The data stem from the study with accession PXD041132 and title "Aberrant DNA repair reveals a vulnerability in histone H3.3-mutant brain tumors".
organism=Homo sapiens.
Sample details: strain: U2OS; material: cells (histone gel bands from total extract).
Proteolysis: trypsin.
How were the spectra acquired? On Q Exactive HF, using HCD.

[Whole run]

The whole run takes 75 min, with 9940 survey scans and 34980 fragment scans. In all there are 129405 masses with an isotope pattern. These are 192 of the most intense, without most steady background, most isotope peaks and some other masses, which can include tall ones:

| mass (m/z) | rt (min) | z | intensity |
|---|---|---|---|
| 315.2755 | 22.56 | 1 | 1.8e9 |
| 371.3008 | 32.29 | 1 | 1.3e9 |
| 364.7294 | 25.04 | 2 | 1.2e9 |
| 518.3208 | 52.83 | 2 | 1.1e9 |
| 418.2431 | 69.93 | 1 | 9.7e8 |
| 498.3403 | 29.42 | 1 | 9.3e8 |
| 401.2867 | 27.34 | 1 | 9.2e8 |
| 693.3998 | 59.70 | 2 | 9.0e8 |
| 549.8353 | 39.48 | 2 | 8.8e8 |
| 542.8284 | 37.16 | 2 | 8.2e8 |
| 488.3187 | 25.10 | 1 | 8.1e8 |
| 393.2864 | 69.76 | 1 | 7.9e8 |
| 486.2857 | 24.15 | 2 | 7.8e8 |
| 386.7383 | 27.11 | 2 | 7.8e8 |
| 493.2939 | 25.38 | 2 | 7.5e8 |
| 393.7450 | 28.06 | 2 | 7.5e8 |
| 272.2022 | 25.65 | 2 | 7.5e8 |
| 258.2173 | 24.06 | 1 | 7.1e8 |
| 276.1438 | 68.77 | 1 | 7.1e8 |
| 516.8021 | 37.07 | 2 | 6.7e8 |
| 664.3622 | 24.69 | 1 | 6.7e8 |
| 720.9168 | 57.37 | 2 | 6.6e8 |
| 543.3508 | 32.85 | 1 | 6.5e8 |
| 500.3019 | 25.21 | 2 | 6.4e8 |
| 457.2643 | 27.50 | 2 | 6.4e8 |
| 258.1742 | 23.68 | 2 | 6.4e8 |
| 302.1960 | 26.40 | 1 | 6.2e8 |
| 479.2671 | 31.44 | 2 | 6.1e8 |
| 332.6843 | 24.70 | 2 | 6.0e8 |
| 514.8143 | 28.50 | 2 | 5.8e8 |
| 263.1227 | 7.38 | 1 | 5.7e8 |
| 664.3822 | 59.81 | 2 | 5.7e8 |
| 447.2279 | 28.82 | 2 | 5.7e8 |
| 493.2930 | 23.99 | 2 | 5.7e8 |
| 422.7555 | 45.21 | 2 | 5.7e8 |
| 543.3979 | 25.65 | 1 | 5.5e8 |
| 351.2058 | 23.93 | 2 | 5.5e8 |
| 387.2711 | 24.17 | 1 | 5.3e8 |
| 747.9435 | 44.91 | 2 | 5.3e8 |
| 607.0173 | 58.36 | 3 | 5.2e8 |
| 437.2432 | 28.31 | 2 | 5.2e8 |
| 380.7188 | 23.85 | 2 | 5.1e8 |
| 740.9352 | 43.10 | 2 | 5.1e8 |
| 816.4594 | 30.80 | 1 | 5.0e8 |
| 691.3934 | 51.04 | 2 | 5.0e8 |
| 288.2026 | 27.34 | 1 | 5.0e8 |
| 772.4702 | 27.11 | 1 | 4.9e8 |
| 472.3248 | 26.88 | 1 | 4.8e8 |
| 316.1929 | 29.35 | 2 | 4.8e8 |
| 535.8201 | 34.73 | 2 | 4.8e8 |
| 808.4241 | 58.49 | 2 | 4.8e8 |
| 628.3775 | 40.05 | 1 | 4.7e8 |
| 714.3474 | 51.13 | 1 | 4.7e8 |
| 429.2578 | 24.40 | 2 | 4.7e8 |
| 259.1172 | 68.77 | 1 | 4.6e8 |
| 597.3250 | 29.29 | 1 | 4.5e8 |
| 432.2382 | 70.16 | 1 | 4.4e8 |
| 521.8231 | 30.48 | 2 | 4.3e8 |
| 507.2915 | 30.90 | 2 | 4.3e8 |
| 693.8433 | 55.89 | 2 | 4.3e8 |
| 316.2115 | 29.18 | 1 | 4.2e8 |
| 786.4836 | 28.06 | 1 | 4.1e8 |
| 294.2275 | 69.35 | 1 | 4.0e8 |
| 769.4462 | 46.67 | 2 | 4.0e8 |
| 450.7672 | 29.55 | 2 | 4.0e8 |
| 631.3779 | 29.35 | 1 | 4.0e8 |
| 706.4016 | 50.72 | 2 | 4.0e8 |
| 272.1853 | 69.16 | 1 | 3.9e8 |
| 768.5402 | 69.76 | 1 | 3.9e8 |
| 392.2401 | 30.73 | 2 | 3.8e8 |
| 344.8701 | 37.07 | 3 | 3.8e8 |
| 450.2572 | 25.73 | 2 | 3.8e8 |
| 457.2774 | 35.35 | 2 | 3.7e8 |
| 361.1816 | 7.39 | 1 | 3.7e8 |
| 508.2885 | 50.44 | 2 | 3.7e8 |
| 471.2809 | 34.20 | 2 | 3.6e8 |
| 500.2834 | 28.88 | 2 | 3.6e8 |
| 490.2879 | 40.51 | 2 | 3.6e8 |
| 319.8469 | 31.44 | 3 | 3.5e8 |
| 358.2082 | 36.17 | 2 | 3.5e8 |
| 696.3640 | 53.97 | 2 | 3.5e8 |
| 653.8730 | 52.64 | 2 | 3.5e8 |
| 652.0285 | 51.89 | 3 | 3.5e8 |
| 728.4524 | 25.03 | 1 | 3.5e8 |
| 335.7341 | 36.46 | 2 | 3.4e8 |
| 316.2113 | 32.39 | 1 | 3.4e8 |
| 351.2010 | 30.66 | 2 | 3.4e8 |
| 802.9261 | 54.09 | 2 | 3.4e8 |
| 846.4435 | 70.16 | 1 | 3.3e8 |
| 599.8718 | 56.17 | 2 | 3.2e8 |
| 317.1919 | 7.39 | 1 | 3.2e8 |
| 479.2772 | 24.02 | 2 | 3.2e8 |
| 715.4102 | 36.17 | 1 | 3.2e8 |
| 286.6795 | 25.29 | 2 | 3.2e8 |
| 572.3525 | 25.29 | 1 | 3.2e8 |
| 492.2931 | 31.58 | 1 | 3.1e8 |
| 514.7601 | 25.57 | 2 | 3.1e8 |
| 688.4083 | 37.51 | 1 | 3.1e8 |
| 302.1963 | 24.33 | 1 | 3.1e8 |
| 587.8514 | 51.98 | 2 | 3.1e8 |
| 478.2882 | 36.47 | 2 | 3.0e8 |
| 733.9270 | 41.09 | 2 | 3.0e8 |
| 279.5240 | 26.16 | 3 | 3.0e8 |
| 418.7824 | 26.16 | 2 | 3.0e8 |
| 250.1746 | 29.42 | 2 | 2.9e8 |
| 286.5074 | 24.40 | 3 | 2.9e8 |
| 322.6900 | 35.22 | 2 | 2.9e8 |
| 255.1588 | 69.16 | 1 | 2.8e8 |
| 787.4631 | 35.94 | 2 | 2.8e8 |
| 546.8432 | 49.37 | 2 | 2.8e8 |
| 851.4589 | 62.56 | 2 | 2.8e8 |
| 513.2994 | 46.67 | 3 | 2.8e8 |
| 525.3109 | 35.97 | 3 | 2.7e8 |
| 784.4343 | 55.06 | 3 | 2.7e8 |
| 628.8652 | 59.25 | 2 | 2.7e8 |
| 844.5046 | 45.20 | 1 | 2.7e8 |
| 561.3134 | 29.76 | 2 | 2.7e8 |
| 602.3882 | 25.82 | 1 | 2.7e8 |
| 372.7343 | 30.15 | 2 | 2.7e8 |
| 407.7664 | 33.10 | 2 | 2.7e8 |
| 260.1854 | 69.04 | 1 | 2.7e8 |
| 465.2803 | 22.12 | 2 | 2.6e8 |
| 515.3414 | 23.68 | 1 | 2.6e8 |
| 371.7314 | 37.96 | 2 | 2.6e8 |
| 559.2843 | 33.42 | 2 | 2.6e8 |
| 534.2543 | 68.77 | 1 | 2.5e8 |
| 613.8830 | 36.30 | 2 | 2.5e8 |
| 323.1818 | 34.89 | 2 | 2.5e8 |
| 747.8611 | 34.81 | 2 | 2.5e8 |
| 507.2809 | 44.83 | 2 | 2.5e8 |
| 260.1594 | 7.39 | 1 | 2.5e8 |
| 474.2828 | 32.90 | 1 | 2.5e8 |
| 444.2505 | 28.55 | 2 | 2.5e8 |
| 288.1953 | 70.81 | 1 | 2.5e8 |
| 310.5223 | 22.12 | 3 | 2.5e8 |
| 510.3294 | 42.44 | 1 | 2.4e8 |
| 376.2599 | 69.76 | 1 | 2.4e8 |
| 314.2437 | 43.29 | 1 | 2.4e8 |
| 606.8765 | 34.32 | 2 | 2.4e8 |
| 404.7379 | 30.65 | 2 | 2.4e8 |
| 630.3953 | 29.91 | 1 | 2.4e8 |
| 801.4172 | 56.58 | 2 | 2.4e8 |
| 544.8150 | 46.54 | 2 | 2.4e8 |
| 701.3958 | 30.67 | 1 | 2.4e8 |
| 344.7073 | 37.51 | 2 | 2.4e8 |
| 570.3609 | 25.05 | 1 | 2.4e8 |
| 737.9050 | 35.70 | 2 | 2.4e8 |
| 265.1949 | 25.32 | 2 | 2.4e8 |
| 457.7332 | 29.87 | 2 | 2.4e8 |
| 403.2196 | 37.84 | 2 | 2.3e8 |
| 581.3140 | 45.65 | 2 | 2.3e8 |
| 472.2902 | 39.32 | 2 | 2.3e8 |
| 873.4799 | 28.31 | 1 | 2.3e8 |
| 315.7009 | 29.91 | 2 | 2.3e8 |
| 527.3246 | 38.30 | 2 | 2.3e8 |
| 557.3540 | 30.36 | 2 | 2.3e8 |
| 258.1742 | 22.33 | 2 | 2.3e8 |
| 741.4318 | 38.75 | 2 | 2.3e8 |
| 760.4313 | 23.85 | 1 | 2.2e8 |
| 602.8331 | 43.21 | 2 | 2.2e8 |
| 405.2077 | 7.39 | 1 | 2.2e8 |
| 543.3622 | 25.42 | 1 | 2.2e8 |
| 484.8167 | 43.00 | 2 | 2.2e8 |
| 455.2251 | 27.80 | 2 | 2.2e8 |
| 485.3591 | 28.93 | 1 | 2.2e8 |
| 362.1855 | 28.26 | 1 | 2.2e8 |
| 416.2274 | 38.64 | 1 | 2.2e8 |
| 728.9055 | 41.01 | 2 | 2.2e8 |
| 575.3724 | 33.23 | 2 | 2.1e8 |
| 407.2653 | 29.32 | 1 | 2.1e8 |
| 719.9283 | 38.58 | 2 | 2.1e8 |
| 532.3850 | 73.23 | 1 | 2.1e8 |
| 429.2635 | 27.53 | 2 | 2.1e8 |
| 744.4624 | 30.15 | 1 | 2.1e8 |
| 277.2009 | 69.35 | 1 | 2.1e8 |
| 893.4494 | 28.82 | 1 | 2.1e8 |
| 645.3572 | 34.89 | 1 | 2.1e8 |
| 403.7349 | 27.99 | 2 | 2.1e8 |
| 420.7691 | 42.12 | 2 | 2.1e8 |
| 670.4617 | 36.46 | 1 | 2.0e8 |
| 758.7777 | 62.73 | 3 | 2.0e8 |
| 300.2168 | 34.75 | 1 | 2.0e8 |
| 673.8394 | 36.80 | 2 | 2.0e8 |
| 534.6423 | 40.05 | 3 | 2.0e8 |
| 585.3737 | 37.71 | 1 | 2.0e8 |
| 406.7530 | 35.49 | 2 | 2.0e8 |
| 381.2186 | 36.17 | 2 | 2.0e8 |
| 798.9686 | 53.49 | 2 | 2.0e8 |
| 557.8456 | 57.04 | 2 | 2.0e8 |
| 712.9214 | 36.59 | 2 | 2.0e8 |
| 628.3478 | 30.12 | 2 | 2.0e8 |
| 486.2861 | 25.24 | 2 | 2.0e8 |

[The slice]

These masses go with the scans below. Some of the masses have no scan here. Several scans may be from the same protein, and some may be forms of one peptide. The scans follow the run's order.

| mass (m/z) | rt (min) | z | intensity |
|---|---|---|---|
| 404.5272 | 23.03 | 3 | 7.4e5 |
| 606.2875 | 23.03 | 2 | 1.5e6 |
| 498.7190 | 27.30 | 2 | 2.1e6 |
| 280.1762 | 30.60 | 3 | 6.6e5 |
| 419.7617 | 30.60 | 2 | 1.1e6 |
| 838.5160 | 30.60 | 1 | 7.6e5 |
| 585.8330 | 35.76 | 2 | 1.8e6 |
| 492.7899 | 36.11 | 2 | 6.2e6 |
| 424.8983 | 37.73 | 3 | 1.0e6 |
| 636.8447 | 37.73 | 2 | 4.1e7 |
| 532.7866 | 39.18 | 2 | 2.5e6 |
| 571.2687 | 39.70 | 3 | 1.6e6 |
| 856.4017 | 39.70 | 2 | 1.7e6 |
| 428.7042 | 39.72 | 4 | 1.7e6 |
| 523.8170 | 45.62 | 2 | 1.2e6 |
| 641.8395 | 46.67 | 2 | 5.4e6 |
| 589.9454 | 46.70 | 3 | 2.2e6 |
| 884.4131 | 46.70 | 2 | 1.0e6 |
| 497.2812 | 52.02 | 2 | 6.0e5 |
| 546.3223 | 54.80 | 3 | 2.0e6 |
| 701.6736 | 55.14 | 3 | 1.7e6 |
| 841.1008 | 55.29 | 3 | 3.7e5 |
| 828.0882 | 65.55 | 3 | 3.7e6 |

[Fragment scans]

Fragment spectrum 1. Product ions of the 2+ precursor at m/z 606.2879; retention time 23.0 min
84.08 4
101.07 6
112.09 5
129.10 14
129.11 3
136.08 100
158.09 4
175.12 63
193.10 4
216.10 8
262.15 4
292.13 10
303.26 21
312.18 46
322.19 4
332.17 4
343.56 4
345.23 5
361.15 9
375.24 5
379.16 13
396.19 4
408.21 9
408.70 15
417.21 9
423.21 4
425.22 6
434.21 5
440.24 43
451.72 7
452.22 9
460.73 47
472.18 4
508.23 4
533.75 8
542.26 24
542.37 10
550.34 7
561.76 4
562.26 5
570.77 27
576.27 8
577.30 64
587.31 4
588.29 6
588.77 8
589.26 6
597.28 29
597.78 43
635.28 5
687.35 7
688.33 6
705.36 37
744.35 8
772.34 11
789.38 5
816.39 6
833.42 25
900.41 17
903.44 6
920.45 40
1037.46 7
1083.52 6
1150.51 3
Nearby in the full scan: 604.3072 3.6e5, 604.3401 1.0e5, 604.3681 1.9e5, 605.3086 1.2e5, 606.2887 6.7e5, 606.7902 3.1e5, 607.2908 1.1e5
Explained peaks: {"175.12": "y1", "312.18": "y2", "440.24": "y3", "577.30": "y4", "705.36": "y5", "833.42": "y6", "417.21": "y6++", "920.45": "y7", "460.73": "y7++", "1083.52": "y8", "542.26": "y8++", "570.77": "y9++", "292.13": "b3", "379.16": "b4", "635.28": "b6", "772.34": "b7", "900.41": "b8", "1037.46": "b9", "158.09": "y1-NH3", "423.21": "y3-NH3", "688.33": "y5-NH3", "816.39": "y6-NH3", "408.70": "y6-NH3++", "451.72": "y7-H2O++", "452.22": "y7-NH3++", "533.75": "y8-NH3++", "561.76": "y9-H2O++", "562.26": "y9-NH3++", "361.15": "b4-H2O", "101.07": "a2", "744.35": "a7", "597.28": "parent-H2O++", "597.78": "parent-NH3++", "216.10": "internal SQ", "112.09": "imm. R-NH3", "136.08": "imm. Y"}
Matches:
#1 AGYSQQHQHR (very high, 99%)

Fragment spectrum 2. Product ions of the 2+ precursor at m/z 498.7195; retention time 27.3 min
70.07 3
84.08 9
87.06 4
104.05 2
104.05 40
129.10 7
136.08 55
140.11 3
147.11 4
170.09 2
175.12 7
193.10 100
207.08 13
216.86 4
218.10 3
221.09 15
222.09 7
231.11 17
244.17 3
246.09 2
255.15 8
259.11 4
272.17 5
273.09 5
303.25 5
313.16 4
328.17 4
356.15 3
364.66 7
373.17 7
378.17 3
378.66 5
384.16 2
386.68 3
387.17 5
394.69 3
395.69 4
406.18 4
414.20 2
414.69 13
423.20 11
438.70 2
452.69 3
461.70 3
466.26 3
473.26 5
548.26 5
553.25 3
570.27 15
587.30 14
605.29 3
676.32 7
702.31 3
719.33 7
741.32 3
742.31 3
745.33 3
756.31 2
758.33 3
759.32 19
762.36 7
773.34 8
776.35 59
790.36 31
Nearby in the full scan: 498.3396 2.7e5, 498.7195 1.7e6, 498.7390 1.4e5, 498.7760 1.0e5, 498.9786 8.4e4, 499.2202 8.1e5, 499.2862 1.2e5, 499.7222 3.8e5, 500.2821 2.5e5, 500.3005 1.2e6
Explained peaks: {"207.08": "y2", "719.33": "y6", "776.35": "y7", "221.09": "b2", "548.26": "b5", "676.32": "b6", "790.36": "b7", "395.69": "b7++", "702.31": "y6-NH3", "759.32": "y7-NH3", "461.70": "y8-NH3++", "773.34": "b7-NH3", "386.68": "b7-H2O++", "387.17": "b7-NH3++", "452.69": "b8-NH3++", "193.10": "a2", "762.36": "a7", "218.10": "internal NM-CO", "246.09": "internal NM", "328.17": "internal GNR", "87.06": "imm. N", "104.05": "imm. M", "136.08": "imm. Y"}
Matches:
#1 GYGNRQNMG (very high, 99%)

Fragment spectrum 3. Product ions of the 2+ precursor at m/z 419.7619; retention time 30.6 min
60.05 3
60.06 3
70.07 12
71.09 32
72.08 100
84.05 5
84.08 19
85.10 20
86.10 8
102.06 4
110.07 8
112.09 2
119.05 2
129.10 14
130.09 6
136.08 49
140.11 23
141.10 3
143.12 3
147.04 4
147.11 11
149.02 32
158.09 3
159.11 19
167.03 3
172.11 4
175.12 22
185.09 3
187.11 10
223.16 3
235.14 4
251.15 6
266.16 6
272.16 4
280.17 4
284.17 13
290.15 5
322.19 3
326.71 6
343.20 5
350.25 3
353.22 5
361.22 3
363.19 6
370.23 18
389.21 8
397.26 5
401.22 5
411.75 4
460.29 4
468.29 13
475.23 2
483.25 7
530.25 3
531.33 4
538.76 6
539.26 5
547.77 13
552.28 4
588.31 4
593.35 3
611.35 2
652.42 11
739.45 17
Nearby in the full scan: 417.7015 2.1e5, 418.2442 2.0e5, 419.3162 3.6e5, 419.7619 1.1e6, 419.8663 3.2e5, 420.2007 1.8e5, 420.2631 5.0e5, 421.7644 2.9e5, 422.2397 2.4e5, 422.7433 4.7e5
Explained peaks: {"147.11": "y1", "284.17": "y2", "397.26": "y3", "468.29": "y4", "652.42": "y5", "326.71": "y5++", "739.45": "y6", "370.23": "y6++", "187.11": "b2", "129.10": "y1-H2O", "130.09": "y1-NH3", "266.16": "y2-H2O", "361.22": "y6-H2O++", "353.22": "b3-H2O", "159.11": "a2", "322.19": "internal ALH", "343.20": "internal SK[+56.0262]A", "60.05": "imm. S", "72.08": "imm. V", "84.08": "imm. K-NH3", "86.10": "imm. L/I", "110.07": "imm. H"}
Matches:
#1 VSK[+56.0262]ALHK (high, 90%)

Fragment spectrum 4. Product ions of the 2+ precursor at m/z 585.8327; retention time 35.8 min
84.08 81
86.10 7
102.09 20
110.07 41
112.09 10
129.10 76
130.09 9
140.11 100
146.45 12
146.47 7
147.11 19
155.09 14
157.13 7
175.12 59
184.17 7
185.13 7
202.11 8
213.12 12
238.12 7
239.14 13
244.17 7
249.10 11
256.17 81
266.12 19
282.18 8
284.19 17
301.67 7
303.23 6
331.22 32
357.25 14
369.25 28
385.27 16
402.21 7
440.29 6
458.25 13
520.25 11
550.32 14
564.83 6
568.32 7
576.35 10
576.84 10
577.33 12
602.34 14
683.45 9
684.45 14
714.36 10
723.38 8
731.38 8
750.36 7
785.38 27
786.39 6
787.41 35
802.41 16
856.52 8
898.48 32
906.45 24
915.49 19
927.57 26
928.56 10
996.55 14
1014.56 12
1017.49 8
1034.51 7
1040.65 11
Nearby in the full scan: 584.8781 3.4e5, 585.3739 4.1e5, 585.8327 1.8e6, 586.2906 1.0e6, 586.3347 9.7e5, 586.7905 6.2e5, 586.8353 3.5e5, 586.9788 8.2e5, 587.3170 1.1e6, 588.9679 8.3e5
Explained peaks: {"175.12": "y1", "331.22": "y2", "602.34": "y5", "301.67": "y5++", "731.38": "y6", "802.41": "y7", "915.49": "y8", "458.25": "y8++", "550.32": "y9++", "256.17": "b2", "369.25": "b3", "440.29": "b4", "996.55": "b9", "714.36": "y6-NH3", "785.38": "y7-NH3", "898.48": "y8-NH3", "239.14": "b2-NH3", "577.33": "parent-NH3++", "86.10": "imm. L/I", "112.09": "imm. R-NH3"}
Matches:
#1 AK[+56.0262]LAEAAERR (high, 90%)

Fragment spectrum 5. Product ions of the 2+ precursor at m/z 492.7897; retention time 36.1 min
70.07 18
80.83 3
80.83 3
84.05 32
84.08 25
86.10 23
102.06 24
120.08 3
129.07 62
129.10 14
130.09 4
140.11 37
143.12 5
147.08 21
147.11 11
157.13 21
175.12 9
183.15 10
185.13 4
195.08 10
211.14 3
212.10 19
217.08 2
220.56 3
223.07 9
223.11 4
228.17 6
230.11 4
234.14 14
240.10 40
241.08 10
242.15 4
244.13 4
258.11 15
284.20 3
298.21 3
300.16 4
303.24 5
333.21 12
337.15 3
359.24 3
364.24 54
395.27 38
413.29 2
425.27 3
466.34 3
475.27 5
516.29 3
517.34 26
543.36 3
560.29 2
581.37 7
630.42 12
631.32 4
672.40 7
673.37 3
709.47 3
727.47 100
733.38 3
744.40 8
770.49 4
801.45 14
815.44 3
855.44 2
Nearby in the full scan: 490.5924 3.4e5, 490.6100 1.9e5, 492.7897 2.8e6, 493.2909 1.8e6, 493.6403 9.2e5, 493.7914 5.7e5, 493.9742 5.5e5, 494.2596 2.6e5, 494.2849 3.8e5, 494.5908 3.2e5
Explained peaks: {"147.11": "y1", "234.14": "y2", "333.21": "y3", "517.34": "y4", "630.42": "y5", "727.47": "y6", "364.24": "y6++", "258.11": "b2", "129.10": "y1-H2O", "130.09": "y1-NH3", "709.47": "y6-H2O", "240.10": "b2-H2O", "241.08": "b2-NH3", "337.15": "b3-H2O", "102.06": "a1", "230.11": "a2", "183.15": "internal PL-CO", "211.14": "internal PL", "284.20": "internal K[+56.0262]V", "298.21": "internal LK[+56.0262]", "395.27": "internal PLK[+56.0262]", "581.37": "internal PLK[+56.0262]VS", "70.07": "imm. P", "84.05": "imm. E-H2O", "84.08": "imm. K-NH3", "86.10": "imm. L/I"}
Matches:
#1 EQPLK[+56.0262]VSK (high, 90%)

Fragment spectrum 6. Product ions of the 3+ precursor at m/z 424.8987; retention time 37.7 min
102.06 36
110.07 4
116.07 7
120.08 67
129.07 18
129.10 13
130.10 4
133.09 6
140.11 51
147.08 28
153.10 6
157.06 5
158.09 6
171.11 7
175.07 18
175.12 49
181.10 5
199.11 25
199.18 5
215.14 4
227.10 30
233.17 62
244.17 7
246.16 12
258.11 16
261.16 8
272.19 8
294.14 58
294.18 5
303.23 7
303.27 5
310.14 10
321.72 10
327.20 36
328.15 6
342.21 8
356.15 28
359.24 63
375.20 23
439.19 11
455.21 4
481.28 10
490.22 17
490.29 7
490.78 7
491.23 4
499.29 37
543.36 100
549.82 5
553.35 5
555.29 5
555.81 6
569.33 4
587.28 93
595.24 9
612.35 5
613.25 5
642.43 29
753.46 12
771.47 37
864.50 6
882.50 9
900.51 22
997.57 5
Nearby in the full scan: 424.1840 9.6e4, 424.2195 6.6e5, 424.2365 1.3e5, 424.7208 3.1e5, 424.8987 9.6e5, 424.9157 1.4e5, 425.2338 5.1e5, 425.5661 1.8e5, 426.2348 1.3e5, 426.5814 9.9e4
Explained peaks: {"175.12": "y1", "359.24": "y2", "543.36": "y3", "272.19": "y3++", "642.43": "y4", "321.72": "y4++", "771.47": "y5", "900.51": "y6", "997.57": "y7", "499.29": "y7++", "549.82": "y8++", "175.07": "b2", "158.09": "y1-NH3", "342.21": "y2-NH3", "753.46": "y5-H2O", "882.50": "y6-H2O", "490.29": "y7-H2O++", "157.06": "b2-H2O", "258.11": "b3-H2O", "613.25": "b6-H2O", "147.08": "a2", "310.14": "internal TPE-H2O", "328.15": "internal TPE", "356.15": "internal PEE", "455.21": "internal PEEV", "102.06": "imm. E"}
Matches:
#1 SSTPEEVK[+56.0262]K[+56.0262]R (high, 90%)

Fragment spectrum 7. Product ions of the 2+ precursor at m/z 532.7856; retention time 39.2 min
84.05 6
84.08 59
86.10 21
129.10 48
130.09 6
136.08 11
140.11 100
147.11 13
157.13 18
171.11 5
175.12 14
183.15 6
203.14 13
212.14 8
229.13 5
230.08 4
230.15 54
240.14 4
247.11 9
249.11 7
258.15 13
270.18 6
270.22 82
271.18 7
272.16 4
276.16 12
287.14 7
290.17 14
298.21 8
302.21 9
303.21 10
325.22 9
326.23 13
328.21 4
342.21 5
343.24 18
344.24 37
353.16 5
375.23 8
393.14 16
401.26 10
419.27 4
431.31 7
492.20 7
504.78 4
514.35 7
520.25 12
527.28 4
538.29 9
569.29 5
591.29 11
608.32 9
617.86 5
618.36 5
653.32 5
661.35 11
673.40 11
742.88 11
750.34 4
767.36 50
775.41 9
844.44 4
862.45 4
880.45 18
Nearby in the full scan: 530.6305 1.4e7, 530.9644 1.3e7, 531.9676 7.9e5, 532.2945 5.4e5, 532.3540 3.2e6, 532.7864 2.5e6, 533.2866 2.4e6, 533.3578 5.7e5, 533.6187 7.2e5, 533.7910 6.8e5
Explained peaks: {"147.11": "y1", "276.16": "y2", "375.23": "y3", "538.29": "y4", "653.32": "y5", "767.36": "y6", "880.45": "y7", "298.21": "b2", "527.28": "b4", "129.10": "y1-H2O", "130.09": "y1-NH3", "258.15": "y2-H2O", "750.34": "y6-NH3", "157.13": "a1", "270.22": "a2", "393.14": "internal NDY", "84.05": "imm. E-H2O", "84.08": "imm. K-NH3", "86.10": "imm. L/I", "136.08": "imm. Y"}
Matches:
#1 K[+56.0262]INDYVEK (high, 90%)

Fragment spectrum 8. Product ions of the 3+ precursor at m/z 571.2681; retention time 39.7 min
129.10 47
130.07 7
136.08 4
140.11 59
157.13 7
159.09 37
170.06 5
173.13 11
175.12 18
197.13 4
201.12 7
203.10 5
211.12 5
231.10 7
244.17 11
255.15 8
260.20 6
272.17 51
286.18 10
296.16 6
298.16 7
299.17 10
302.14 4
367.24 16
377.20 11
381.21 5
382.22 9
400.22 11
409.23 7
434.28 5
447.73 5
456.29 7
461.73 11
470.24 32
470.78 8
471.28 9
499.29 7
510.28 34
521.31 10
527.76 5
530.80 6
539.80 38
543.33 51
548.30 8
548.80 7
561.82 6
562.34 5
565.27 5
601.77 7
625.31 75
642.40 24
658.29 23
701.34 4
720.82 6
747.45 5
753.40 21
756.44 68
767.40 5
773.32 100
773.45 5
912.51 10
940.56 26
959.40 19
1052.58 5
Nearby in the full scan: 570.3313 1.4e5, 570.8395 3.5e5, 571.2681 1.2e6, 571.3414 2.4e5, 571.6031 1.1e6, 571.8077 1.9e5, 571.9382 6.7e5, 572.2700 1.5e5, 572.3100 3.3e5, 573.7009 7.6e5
Explained peaks: {"175.12": "y1", "272.17": "y2", "409.23": "y3", "510.28": "y4", "625.31": "y5", "753.40": "y6", "377.20": "y6++", "470.24": "y7++", "527.76": "y8++", "658.29": "b5", "773.32": "b6", "959.40": "b7", "601.77": "b9++", "720.82": "b11++", "255.15": "y2-NH3", "461.73": "y7-NH3++", "211.12": "b2-NH3", "565.27": "parent-H2O+++", "159.09": "imm. W"}
Matches:
#1 AREWDDWKDTHPR (very high, 99%)

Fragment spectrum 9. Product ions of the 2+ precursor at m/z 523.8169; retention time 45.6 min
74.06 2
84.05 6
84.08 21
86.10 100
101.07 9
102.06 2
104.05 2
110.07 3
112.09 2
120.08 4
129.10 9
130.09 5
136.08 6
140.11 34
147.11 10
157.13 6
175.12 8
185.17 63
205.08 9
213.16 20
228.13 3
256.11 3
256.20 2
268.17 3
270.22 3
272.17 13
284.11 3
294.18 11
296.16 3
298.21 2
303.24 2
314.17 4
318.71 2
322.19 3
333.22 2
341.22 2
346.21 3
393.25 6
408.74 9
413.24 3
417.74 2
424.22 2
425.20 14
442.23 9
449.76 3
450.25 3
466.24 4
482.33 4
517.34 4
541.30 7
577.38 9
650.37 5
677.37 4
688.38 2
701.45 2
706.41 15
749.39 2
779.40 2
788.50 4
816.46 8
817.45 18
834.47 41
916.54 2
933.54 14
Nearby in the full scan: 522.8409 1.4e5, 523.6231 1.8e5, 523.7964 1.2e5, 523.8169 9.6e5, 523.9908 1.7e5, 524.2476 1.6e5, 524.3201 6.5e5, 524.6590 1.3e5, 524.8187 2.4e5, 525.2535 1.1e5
Explained peaks: {"147.11": "y1", "294.18": "y2", "393.25": "y3", "577.38": "y4", "706.41": "y5", "834.47": "y6", "417.74": "y6++", "933.54": "y7", "213.16": "b2", "341.22": "b3", "129.10": "y1-H2O", "130.09": "y1-NH3", "816.46": "y6-H2O", "817.45": "y6-NH3", "408.74": "y6-H2O++", "185.17": "a2", "228.13": "internal VQ", "296.16": "internal EK[+56.0262]-H2O", "314.17": "internal EK[+56.0262]", "413.24": "internal EK[+56.0262]V", "541.30": "internal VQEK[+56.0262]", "84.05": "imm. E-H2O", "84.08": "imm. K-NH3", "86.10": "imm. L/I", "101.07": "imm. Q", "102.06": "imm. E", "120.08": "imm. F"}
Matches:
#1 IVQEK[+56.0262]VFK (high, 90%)

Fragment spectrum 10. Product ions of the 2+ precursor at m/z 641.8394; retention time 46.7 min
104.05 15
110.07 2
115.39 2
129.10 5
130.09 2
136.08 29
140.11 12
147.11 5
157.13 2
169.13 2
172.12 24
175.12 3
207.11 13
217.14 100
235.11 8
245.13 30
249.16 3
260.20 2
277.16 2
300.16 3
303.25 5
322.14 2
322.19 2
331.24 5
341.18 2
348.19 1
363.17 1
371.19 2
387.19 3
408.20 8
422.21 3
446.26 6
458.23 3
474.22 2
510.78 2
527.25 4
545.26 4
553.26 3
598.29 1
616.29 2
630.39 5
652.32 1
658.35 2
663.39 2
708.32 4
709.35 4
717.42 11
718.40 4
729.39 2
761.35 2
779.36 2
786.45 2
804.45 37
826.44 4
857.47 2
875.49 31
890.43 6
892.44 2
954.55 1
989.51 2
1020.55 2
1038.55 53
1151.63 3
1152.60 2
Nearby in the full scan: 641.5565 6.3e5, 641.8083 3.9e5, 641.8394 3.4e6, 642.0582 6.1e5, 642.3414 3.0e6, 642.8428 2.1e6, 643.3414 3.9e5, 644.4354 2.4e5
Explained peaks: {"147.11": "y1", "260.20": "y2", "331.24": "y3", "446.26": "y4", "630.39": "y5", "717.42": "y6", "804.45": "y7", "875.49": "y8", "1038.55": "y9", "1151.63": "y10", "245.13": "b2", "408.20": "b3", "129.10": "y1-H2O", "130.09": "y1-NH3", "857.47": "y8-H2O", "1020.55": "y9-H2O", "510.78": "y9-H2O++", "217.14": "a2", "207.11": "internal YA-CO", "235.11": "internal YA", "249.16": "internal IY-CO", "277.16": "internal IY", "300.16": "internal K[+56.0262]D", "322.14": "internal YAS", "348.19": "internal IYA", "371.19": "internal K[+56.0262]DA", "387.19": "internal SK[+56.0262]D", "458.23": "internal SK[+56.0262]DA", "474.22": "internal SSK[+56.0262]D", "104.05": "imm. M", "136.08": "imm. Y"}
Matches:
#1 MIYASSK[+56.0262]DAIK (high, 90%)

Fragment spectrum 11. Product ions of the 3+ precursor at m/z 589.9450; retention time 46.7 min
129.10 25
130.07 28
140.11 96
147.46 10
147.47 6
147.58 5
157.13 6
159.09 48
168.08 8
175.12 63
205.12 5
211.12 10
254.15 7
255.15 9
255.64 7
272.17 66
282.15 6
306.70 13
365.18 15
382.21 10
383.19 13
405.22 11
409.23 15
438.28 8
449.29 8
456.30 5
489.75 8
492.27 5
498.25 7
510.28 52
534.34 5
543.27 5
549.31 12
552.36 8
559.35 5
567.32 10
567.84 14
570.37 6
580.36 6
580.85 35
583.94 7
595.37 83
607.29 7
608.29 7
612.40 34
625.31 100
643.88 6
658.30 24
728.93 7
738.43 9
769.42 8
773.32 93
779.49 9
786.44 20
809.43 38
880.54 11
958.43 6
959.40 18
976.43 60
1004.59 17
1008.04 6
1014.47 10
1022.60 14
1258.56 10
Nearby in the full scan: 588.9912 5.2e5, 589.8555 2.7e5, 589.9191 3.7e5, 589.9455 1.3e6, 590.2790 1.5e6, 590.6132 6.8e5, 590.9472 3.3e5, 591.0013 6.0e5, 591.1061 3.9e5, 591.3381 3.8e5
Against scan 8, this peptide measures about 56.03 Da heavier. The peaks in common include that scan's b5, b6, b7, y1, y2, y3, y4 and y5. Shifted by that mass, divided by the ion's charge: that scan's y6 to 809.43, y6++ to 405.22.
Explained peaks: {"175.12": "y1", "272.17": "y2", "409.23": "y3", "205.12": "y3++", "510.28": "y4", "255.64": "y4++", "625.31": "y5", "809.43": "y6", "405.22": "y6++", "543.27": "b4", "658.30": "b5", "773.32": "b6", "959.40": "b7", "1258.56": "b9", "255.15": "y2-NH3", "492.27": "y4-H2O", "607.29": "y5-H2O", "489.75": "y7-NH3++", "211.12": "b2-NH3", "583.94": "parent-H2O+++", "159.09": "imm. W"}
Matches:
#1 AREWDDWK[+56.0262]DTHPR (high, 90%)

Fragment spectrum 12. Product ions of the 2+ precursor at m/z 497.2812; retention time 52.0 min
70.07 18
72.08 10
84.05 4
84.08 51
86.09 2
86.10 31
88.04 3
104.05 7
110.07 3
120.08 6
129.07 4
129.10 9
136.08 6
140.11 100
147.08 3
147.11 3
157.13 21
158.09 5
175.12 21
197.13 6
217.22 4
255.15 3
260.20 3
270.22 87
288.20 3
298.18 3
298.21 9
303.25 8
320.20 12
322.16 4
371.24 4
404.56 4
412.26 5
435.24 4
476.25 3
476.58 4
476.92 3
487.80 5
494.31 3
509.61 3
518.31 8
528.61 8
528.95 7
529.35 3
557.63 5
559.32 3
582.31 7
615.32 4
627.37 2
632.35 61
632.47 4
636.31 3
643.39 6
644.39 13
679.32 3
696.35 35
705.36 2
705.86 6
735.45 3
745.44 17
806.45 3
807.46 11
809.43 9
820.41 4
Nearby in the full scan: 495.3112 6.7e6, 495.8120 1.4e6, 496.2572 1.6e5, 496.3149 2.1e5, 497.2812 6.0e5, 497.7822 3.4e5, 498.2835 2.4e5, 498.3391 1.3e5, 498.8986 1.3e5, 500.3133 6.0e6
Explained peaks: {"175.12": "y1", "322.16": "y2", "435.24": "y3", "582.31": "y4", "696.35": "y5", "809.43": "y6", "298.21": "b2", "412.26": "b3", "559.32": "b4", "158.09": "y1-NH3", "371.24": "y3-CH4SO", "518.31": "y4-CH4SO", "632.35": "y5-CH4SO", "679.32": "y5-NH3", "745.44": "y6-CH4SO", "157.13": "a1", "270.22": "a2", "86.10": "imm. L/I", "104.05": "imm. M", "120.08": "imm. F"}
Matches:
#1 K[+56.0262]INFLM[+15.9949]R (high, 90%)

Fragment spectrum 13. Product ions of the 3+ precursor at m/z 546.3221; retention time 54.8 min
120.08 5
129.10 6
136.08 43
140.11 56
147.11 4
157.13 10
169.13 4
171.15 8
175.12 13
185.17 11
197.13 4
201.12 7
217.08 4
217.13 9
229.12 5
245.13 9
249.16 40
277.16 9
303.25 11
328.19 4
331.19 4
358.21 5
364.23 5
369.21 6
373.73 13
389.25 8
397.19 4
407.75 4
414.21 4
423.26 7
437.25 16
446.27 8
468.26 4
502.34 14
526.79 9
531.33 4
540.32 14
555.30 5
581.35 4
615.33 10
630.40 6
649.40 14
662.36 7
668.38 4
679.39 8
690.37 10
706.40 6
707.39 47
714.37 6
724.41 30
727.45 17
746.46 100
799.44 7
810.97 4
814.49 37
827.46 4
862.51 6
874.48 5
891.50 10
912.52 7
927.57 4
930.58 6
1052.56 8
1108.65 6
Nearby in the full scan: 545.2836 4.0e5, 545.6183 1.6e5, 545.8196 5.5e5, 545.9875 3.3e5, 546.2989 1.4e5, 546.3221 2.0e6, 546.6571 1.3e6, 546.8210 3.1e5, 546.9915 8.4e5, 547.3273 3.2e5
Explained peaks: {"175.12": "y1", "389.25": "y3", "502.34": "y4", "649.40": "y5", "746.46": "y6", "373.73": "y6++", "930.58": "y7", "414.21": "b3", "707.39": "b6", "891.50": "b7", "397.19": "b3-NH3", "690.37": "b6-NH3", "874.48": "b7-NH3", "437.25": "b7-H2O++", "679.39": "a6", "540.32": "parent-H2O+++", "358.21": "internal PFI", "120.08": "imm. F"}
Matches:
#1 QERPPVK[+56.0262]PFILTR (high, 90%)

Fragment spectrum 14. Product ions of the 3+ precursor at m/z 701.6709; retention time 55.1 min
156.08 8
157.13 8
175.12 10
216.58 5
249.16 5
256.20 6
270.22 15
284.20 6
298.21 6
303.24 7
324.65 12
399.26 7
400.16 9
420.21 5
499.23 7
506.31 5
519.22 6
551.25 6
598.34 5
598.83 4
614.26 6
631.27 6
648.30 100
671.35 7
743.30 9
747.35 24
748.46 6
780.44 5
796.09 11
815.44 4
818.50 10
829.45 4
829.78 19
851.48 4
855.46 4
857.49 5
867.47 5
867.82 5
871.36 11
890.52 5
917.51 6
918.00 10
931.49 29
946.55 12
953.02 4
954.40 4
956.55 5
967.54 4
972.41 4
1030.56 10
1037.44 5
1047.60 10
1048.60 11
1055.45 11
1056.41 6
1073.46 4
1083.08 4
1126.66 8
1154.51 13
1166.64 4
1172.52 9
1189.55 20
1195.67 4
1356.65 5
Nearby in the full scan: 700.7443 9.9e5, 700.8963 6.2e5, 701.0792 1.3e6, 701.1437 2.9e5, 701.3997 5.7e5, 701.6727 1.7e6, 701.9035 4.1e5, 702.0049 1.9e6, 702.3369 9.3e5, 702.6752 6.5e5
Explained peaks: {"175.12": "y1", "420.21": "y3", "551.25": "y4", "648.30": "y5", "324.65": "y5++", "931.49": "y7", "1030.56": "y8", "400.16": "b3", "499.23": "b4", "614.26": "b5", "743.30": "b6", "871.36": "b7", "972.41": "b8", "1073.46": "b9", "1172.52": "b10", "1356.65": "b11", "631.27": "y5-NH3", "954.40": "b8-H2O", "1055.45": "b9-H2O", "1154.51": "b10-H2O", "256.20": "internal VK[+56.0262]-CO", "284.20": "internal VK[+56.0262]"}
Matches:
#1 DFHVDEQTTVK[+56.0262]VPMMNR (high, 90%)

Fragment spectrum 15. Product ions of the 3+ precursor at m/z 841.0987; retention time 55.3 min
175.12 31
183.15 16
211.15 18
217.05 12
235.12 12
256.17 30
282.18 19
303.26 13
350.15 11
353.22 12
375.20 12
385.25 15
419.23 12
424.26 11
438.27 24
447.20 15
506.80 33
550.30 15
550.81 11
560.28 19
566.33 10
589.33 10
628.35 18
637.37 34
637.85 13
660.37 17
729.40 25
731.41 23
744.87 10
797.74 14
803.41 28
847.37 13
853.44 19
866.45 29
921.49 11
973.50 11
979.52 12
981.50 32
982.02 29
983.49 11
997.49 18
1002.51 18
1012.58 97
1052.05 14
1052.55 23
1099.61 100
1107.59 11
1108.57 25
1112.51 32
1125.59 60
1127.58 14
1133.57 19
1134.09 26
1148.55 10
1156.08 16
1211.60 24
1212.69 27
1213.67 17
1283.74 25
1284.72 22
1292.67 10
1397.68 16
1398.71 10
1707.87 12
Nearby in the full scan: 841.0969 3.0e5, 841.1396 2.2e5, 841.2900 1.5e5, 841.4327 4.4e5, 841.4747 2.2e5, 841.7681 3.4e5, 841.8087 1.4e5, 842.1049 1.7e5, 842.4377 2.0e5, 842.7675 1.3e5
Explained peaks: {"175.12": "y1", "385.25": "y3", "628.35": "y6", "729.40": "y7", "866.45": "y8", "997.49": "y9", "1112.51": "y10", "1211.60": "y11", "1397.68": "y13", "981.50": "y19++", "1156.08": "y22++", "211.15": "b2", "560.28": "b5", "1292.67": "b13-H2O", "183.15": "a2", "350.15": "internal PHD", "447.20": "internal PPHD"}
Matches:
#1 LPPHDPGTPVLSVVDMHTGGEPLR (high, 90%)

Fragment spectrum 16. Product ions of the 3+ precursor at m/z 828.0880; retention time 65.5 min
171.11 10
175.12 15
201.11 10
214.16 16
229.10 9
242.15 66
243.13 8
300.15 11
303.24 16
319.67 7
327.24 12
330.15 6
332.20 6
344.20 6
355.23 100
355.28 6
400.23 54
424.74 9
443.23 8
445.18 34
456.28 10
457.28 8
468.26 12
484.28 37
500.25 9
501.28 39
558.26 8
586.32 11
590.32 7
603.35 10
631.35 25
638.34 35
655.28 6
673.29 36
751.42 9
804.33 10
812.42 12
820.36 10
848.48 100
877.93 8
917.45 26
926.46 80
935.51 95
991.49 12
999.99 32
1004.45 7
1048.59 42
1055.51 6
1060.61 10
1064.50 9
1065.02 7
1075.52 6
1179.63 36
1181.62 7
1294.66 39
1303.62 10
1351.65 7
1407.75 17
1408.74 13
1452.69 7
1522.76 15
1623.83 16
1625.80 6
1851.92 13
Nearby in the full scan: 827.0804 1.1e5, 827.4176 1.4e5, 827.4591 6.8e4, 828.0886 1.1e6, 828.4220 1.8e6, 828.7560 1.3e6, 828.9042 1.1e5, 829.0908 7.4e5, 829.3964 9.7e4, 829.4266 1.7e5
Explained peaks: {"175.12": "y1", "400.23": "y3", "501.28": "y4", "638.34": "y5", "319.67": "y5++", "751.42": "y6", "848.48": "y7", "424.74": "y7++", "935.51": "y8", "468.26": "y8++", "1048.59": "y9", "1179.63": "y10", "590.32": "y10++", "1294.66": "y11", "1407.75": "y12", "1522.76": "y13", "1623.83": "y14", "812.42": "y14++", "877.93": "y15++", "1851.92": "y16", "926.46": "y16++", "999.99": "y17++", "242.15": "b2", "355.23": "b3", "484.28": "b4", "631.35": "b5", "1075.52": "b9", "1303.62": "b11", "991.49": "b17++", "917.45": "y16-H2O++", "1055.51": "y18-H2O++", "214.16": "a2", "327.24": "a3", "456.28": "a4", "603.35": "a5", "171.11": "internal GL", "201.11": "internal PM-CO", "229.10": "internal PM", "243.13": "internal LE", "300.15": "internal GLE", "330.15": "internal PMT", "445.18": "internal PMTD", "558.26": "internal PMTDL", "673.29": "internal PMTDLD"}
Matches:
#1 K[+56.0262]GLEFPMTDLDMLSPIHTPQR (moderate, 75%)
#2 [+56.0262]-KGLEFPMTDLDMLSPIHTPQR (very low, 10%)
These differ only in where the modification sits.

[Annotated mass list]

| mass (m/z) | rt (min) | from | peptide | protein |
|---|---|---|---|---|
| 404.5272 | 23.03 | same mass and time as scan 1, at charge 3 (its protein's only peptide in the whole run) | AGYSQQHQHR | DNAJB14 (rests on one peptide) |
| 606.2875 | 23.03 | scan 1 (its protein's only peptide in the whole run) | AGYSQQHQHR | DNAJB14 (rests on one peptide) |
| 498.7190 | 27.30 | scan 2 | GYGNRQNMG | IGBP1 (or a close relative) |
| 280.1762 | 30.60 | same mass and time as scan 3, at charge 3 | VSK[+56.0262]ALHK | SERPINA1 of Bos taurus, a contaminant |
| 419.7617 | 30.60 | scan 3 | VSK[+56.0262]ALHK | SERPINA1 of Bos taurus, a contaminant |
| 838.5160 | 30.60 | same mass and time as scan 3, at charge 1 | VSK[+56.0262]ALHK | SERPINA1 of Bos taurus, a contaminant |
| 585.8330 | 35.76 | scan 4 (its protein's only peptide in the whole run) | AK[+56.0262]LAEAAERR | SVIP (rests on one peptide) |
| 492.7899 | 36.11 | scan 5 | EQPLK[+56.0262]VSK | SERPINA1 of Bos taurus, a contaminant |
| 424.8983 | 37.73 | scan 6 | SSTPEEVK[+56.0262]K[+56.0262]R | CFL1 |
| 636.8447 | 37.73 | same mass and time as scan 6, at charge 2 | SSTPEEVK[+56.0262]K[+56.0262]R | CFL1 |
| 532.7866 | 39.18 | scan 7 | K[+56.0262]INDYVEK | SERPINA1 of Bos taurus, a contaminant |
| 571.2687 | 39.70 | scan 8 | AREWDDWKDTHPR | IGBP1 (or a close relative) |
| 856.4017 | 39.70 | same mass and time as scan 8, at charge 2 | AREWDDWKDTHPR | IGBP1 (or a close relative) |
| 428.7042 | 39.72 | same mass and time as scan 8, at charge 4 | AREWDDWKDTHPR | IGBP1 (or a close relative) |
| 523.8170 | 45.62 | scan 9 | IVQEK[+56.0262]VFK | IGBP1 (or a close relative) |
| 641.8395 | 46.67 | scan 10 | MIYASSK[+56.0262]DAIK | CFL1 (or a close relative) |
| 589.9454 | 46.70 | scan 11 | AREWDDWK[+56.0262]DTHPR | IGBP1 (or a close relative) |
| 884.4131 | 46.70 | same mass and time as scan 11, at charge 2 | AREWDDWK[+56.0262]DTHPR | IGBP1 (or a close relative) |
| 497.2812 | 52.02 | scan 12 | K[+56.0262]INFLM[+15.9949]R | MRPS21 |
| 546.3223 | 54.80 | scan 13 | QERPPVK[+56.0262]PFILTR | IGBP1 |
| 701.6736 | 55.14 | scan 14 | DFHVDEQTTVK[+56.0262]VPMMNR | SERPINA1 of Bos taurus, a contaminant |
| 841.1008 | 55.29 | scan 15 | LPPHDPGTPVLSVVDMHTGGEPLR | L3HYPDH |
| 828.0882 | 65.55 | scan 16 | K[+56.0262]GLEFPMTDLDMLSPIHTPQR (site uncertain) | TOM1 |

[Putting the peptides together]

- Scans 2, 8, 9, 11 and 13: 4 peptides of Immunoglobulin-binding protein 1 (IGBP1, P78318). These scans cover residues 37-44, 235-247 and 318-339 of its 339 residues. 3 of the peptides could also come from a close relative.
- Scans 3, 5, 7 and 14: 4 peptides of Alpha-1-antiproteinase (SERPINA1, P34955, Bos taurus), a common contaminant. These scans cover residues 178-185, 229-245 and 346-357 of its 416 residues.
- Scans 6 and 10: 2 peptides of Cofilin-1 (CFL1, P23528). These scans cover residues 23-32 and 115-125 of its 166 residues. 1 of the peptides could also come from a close relative.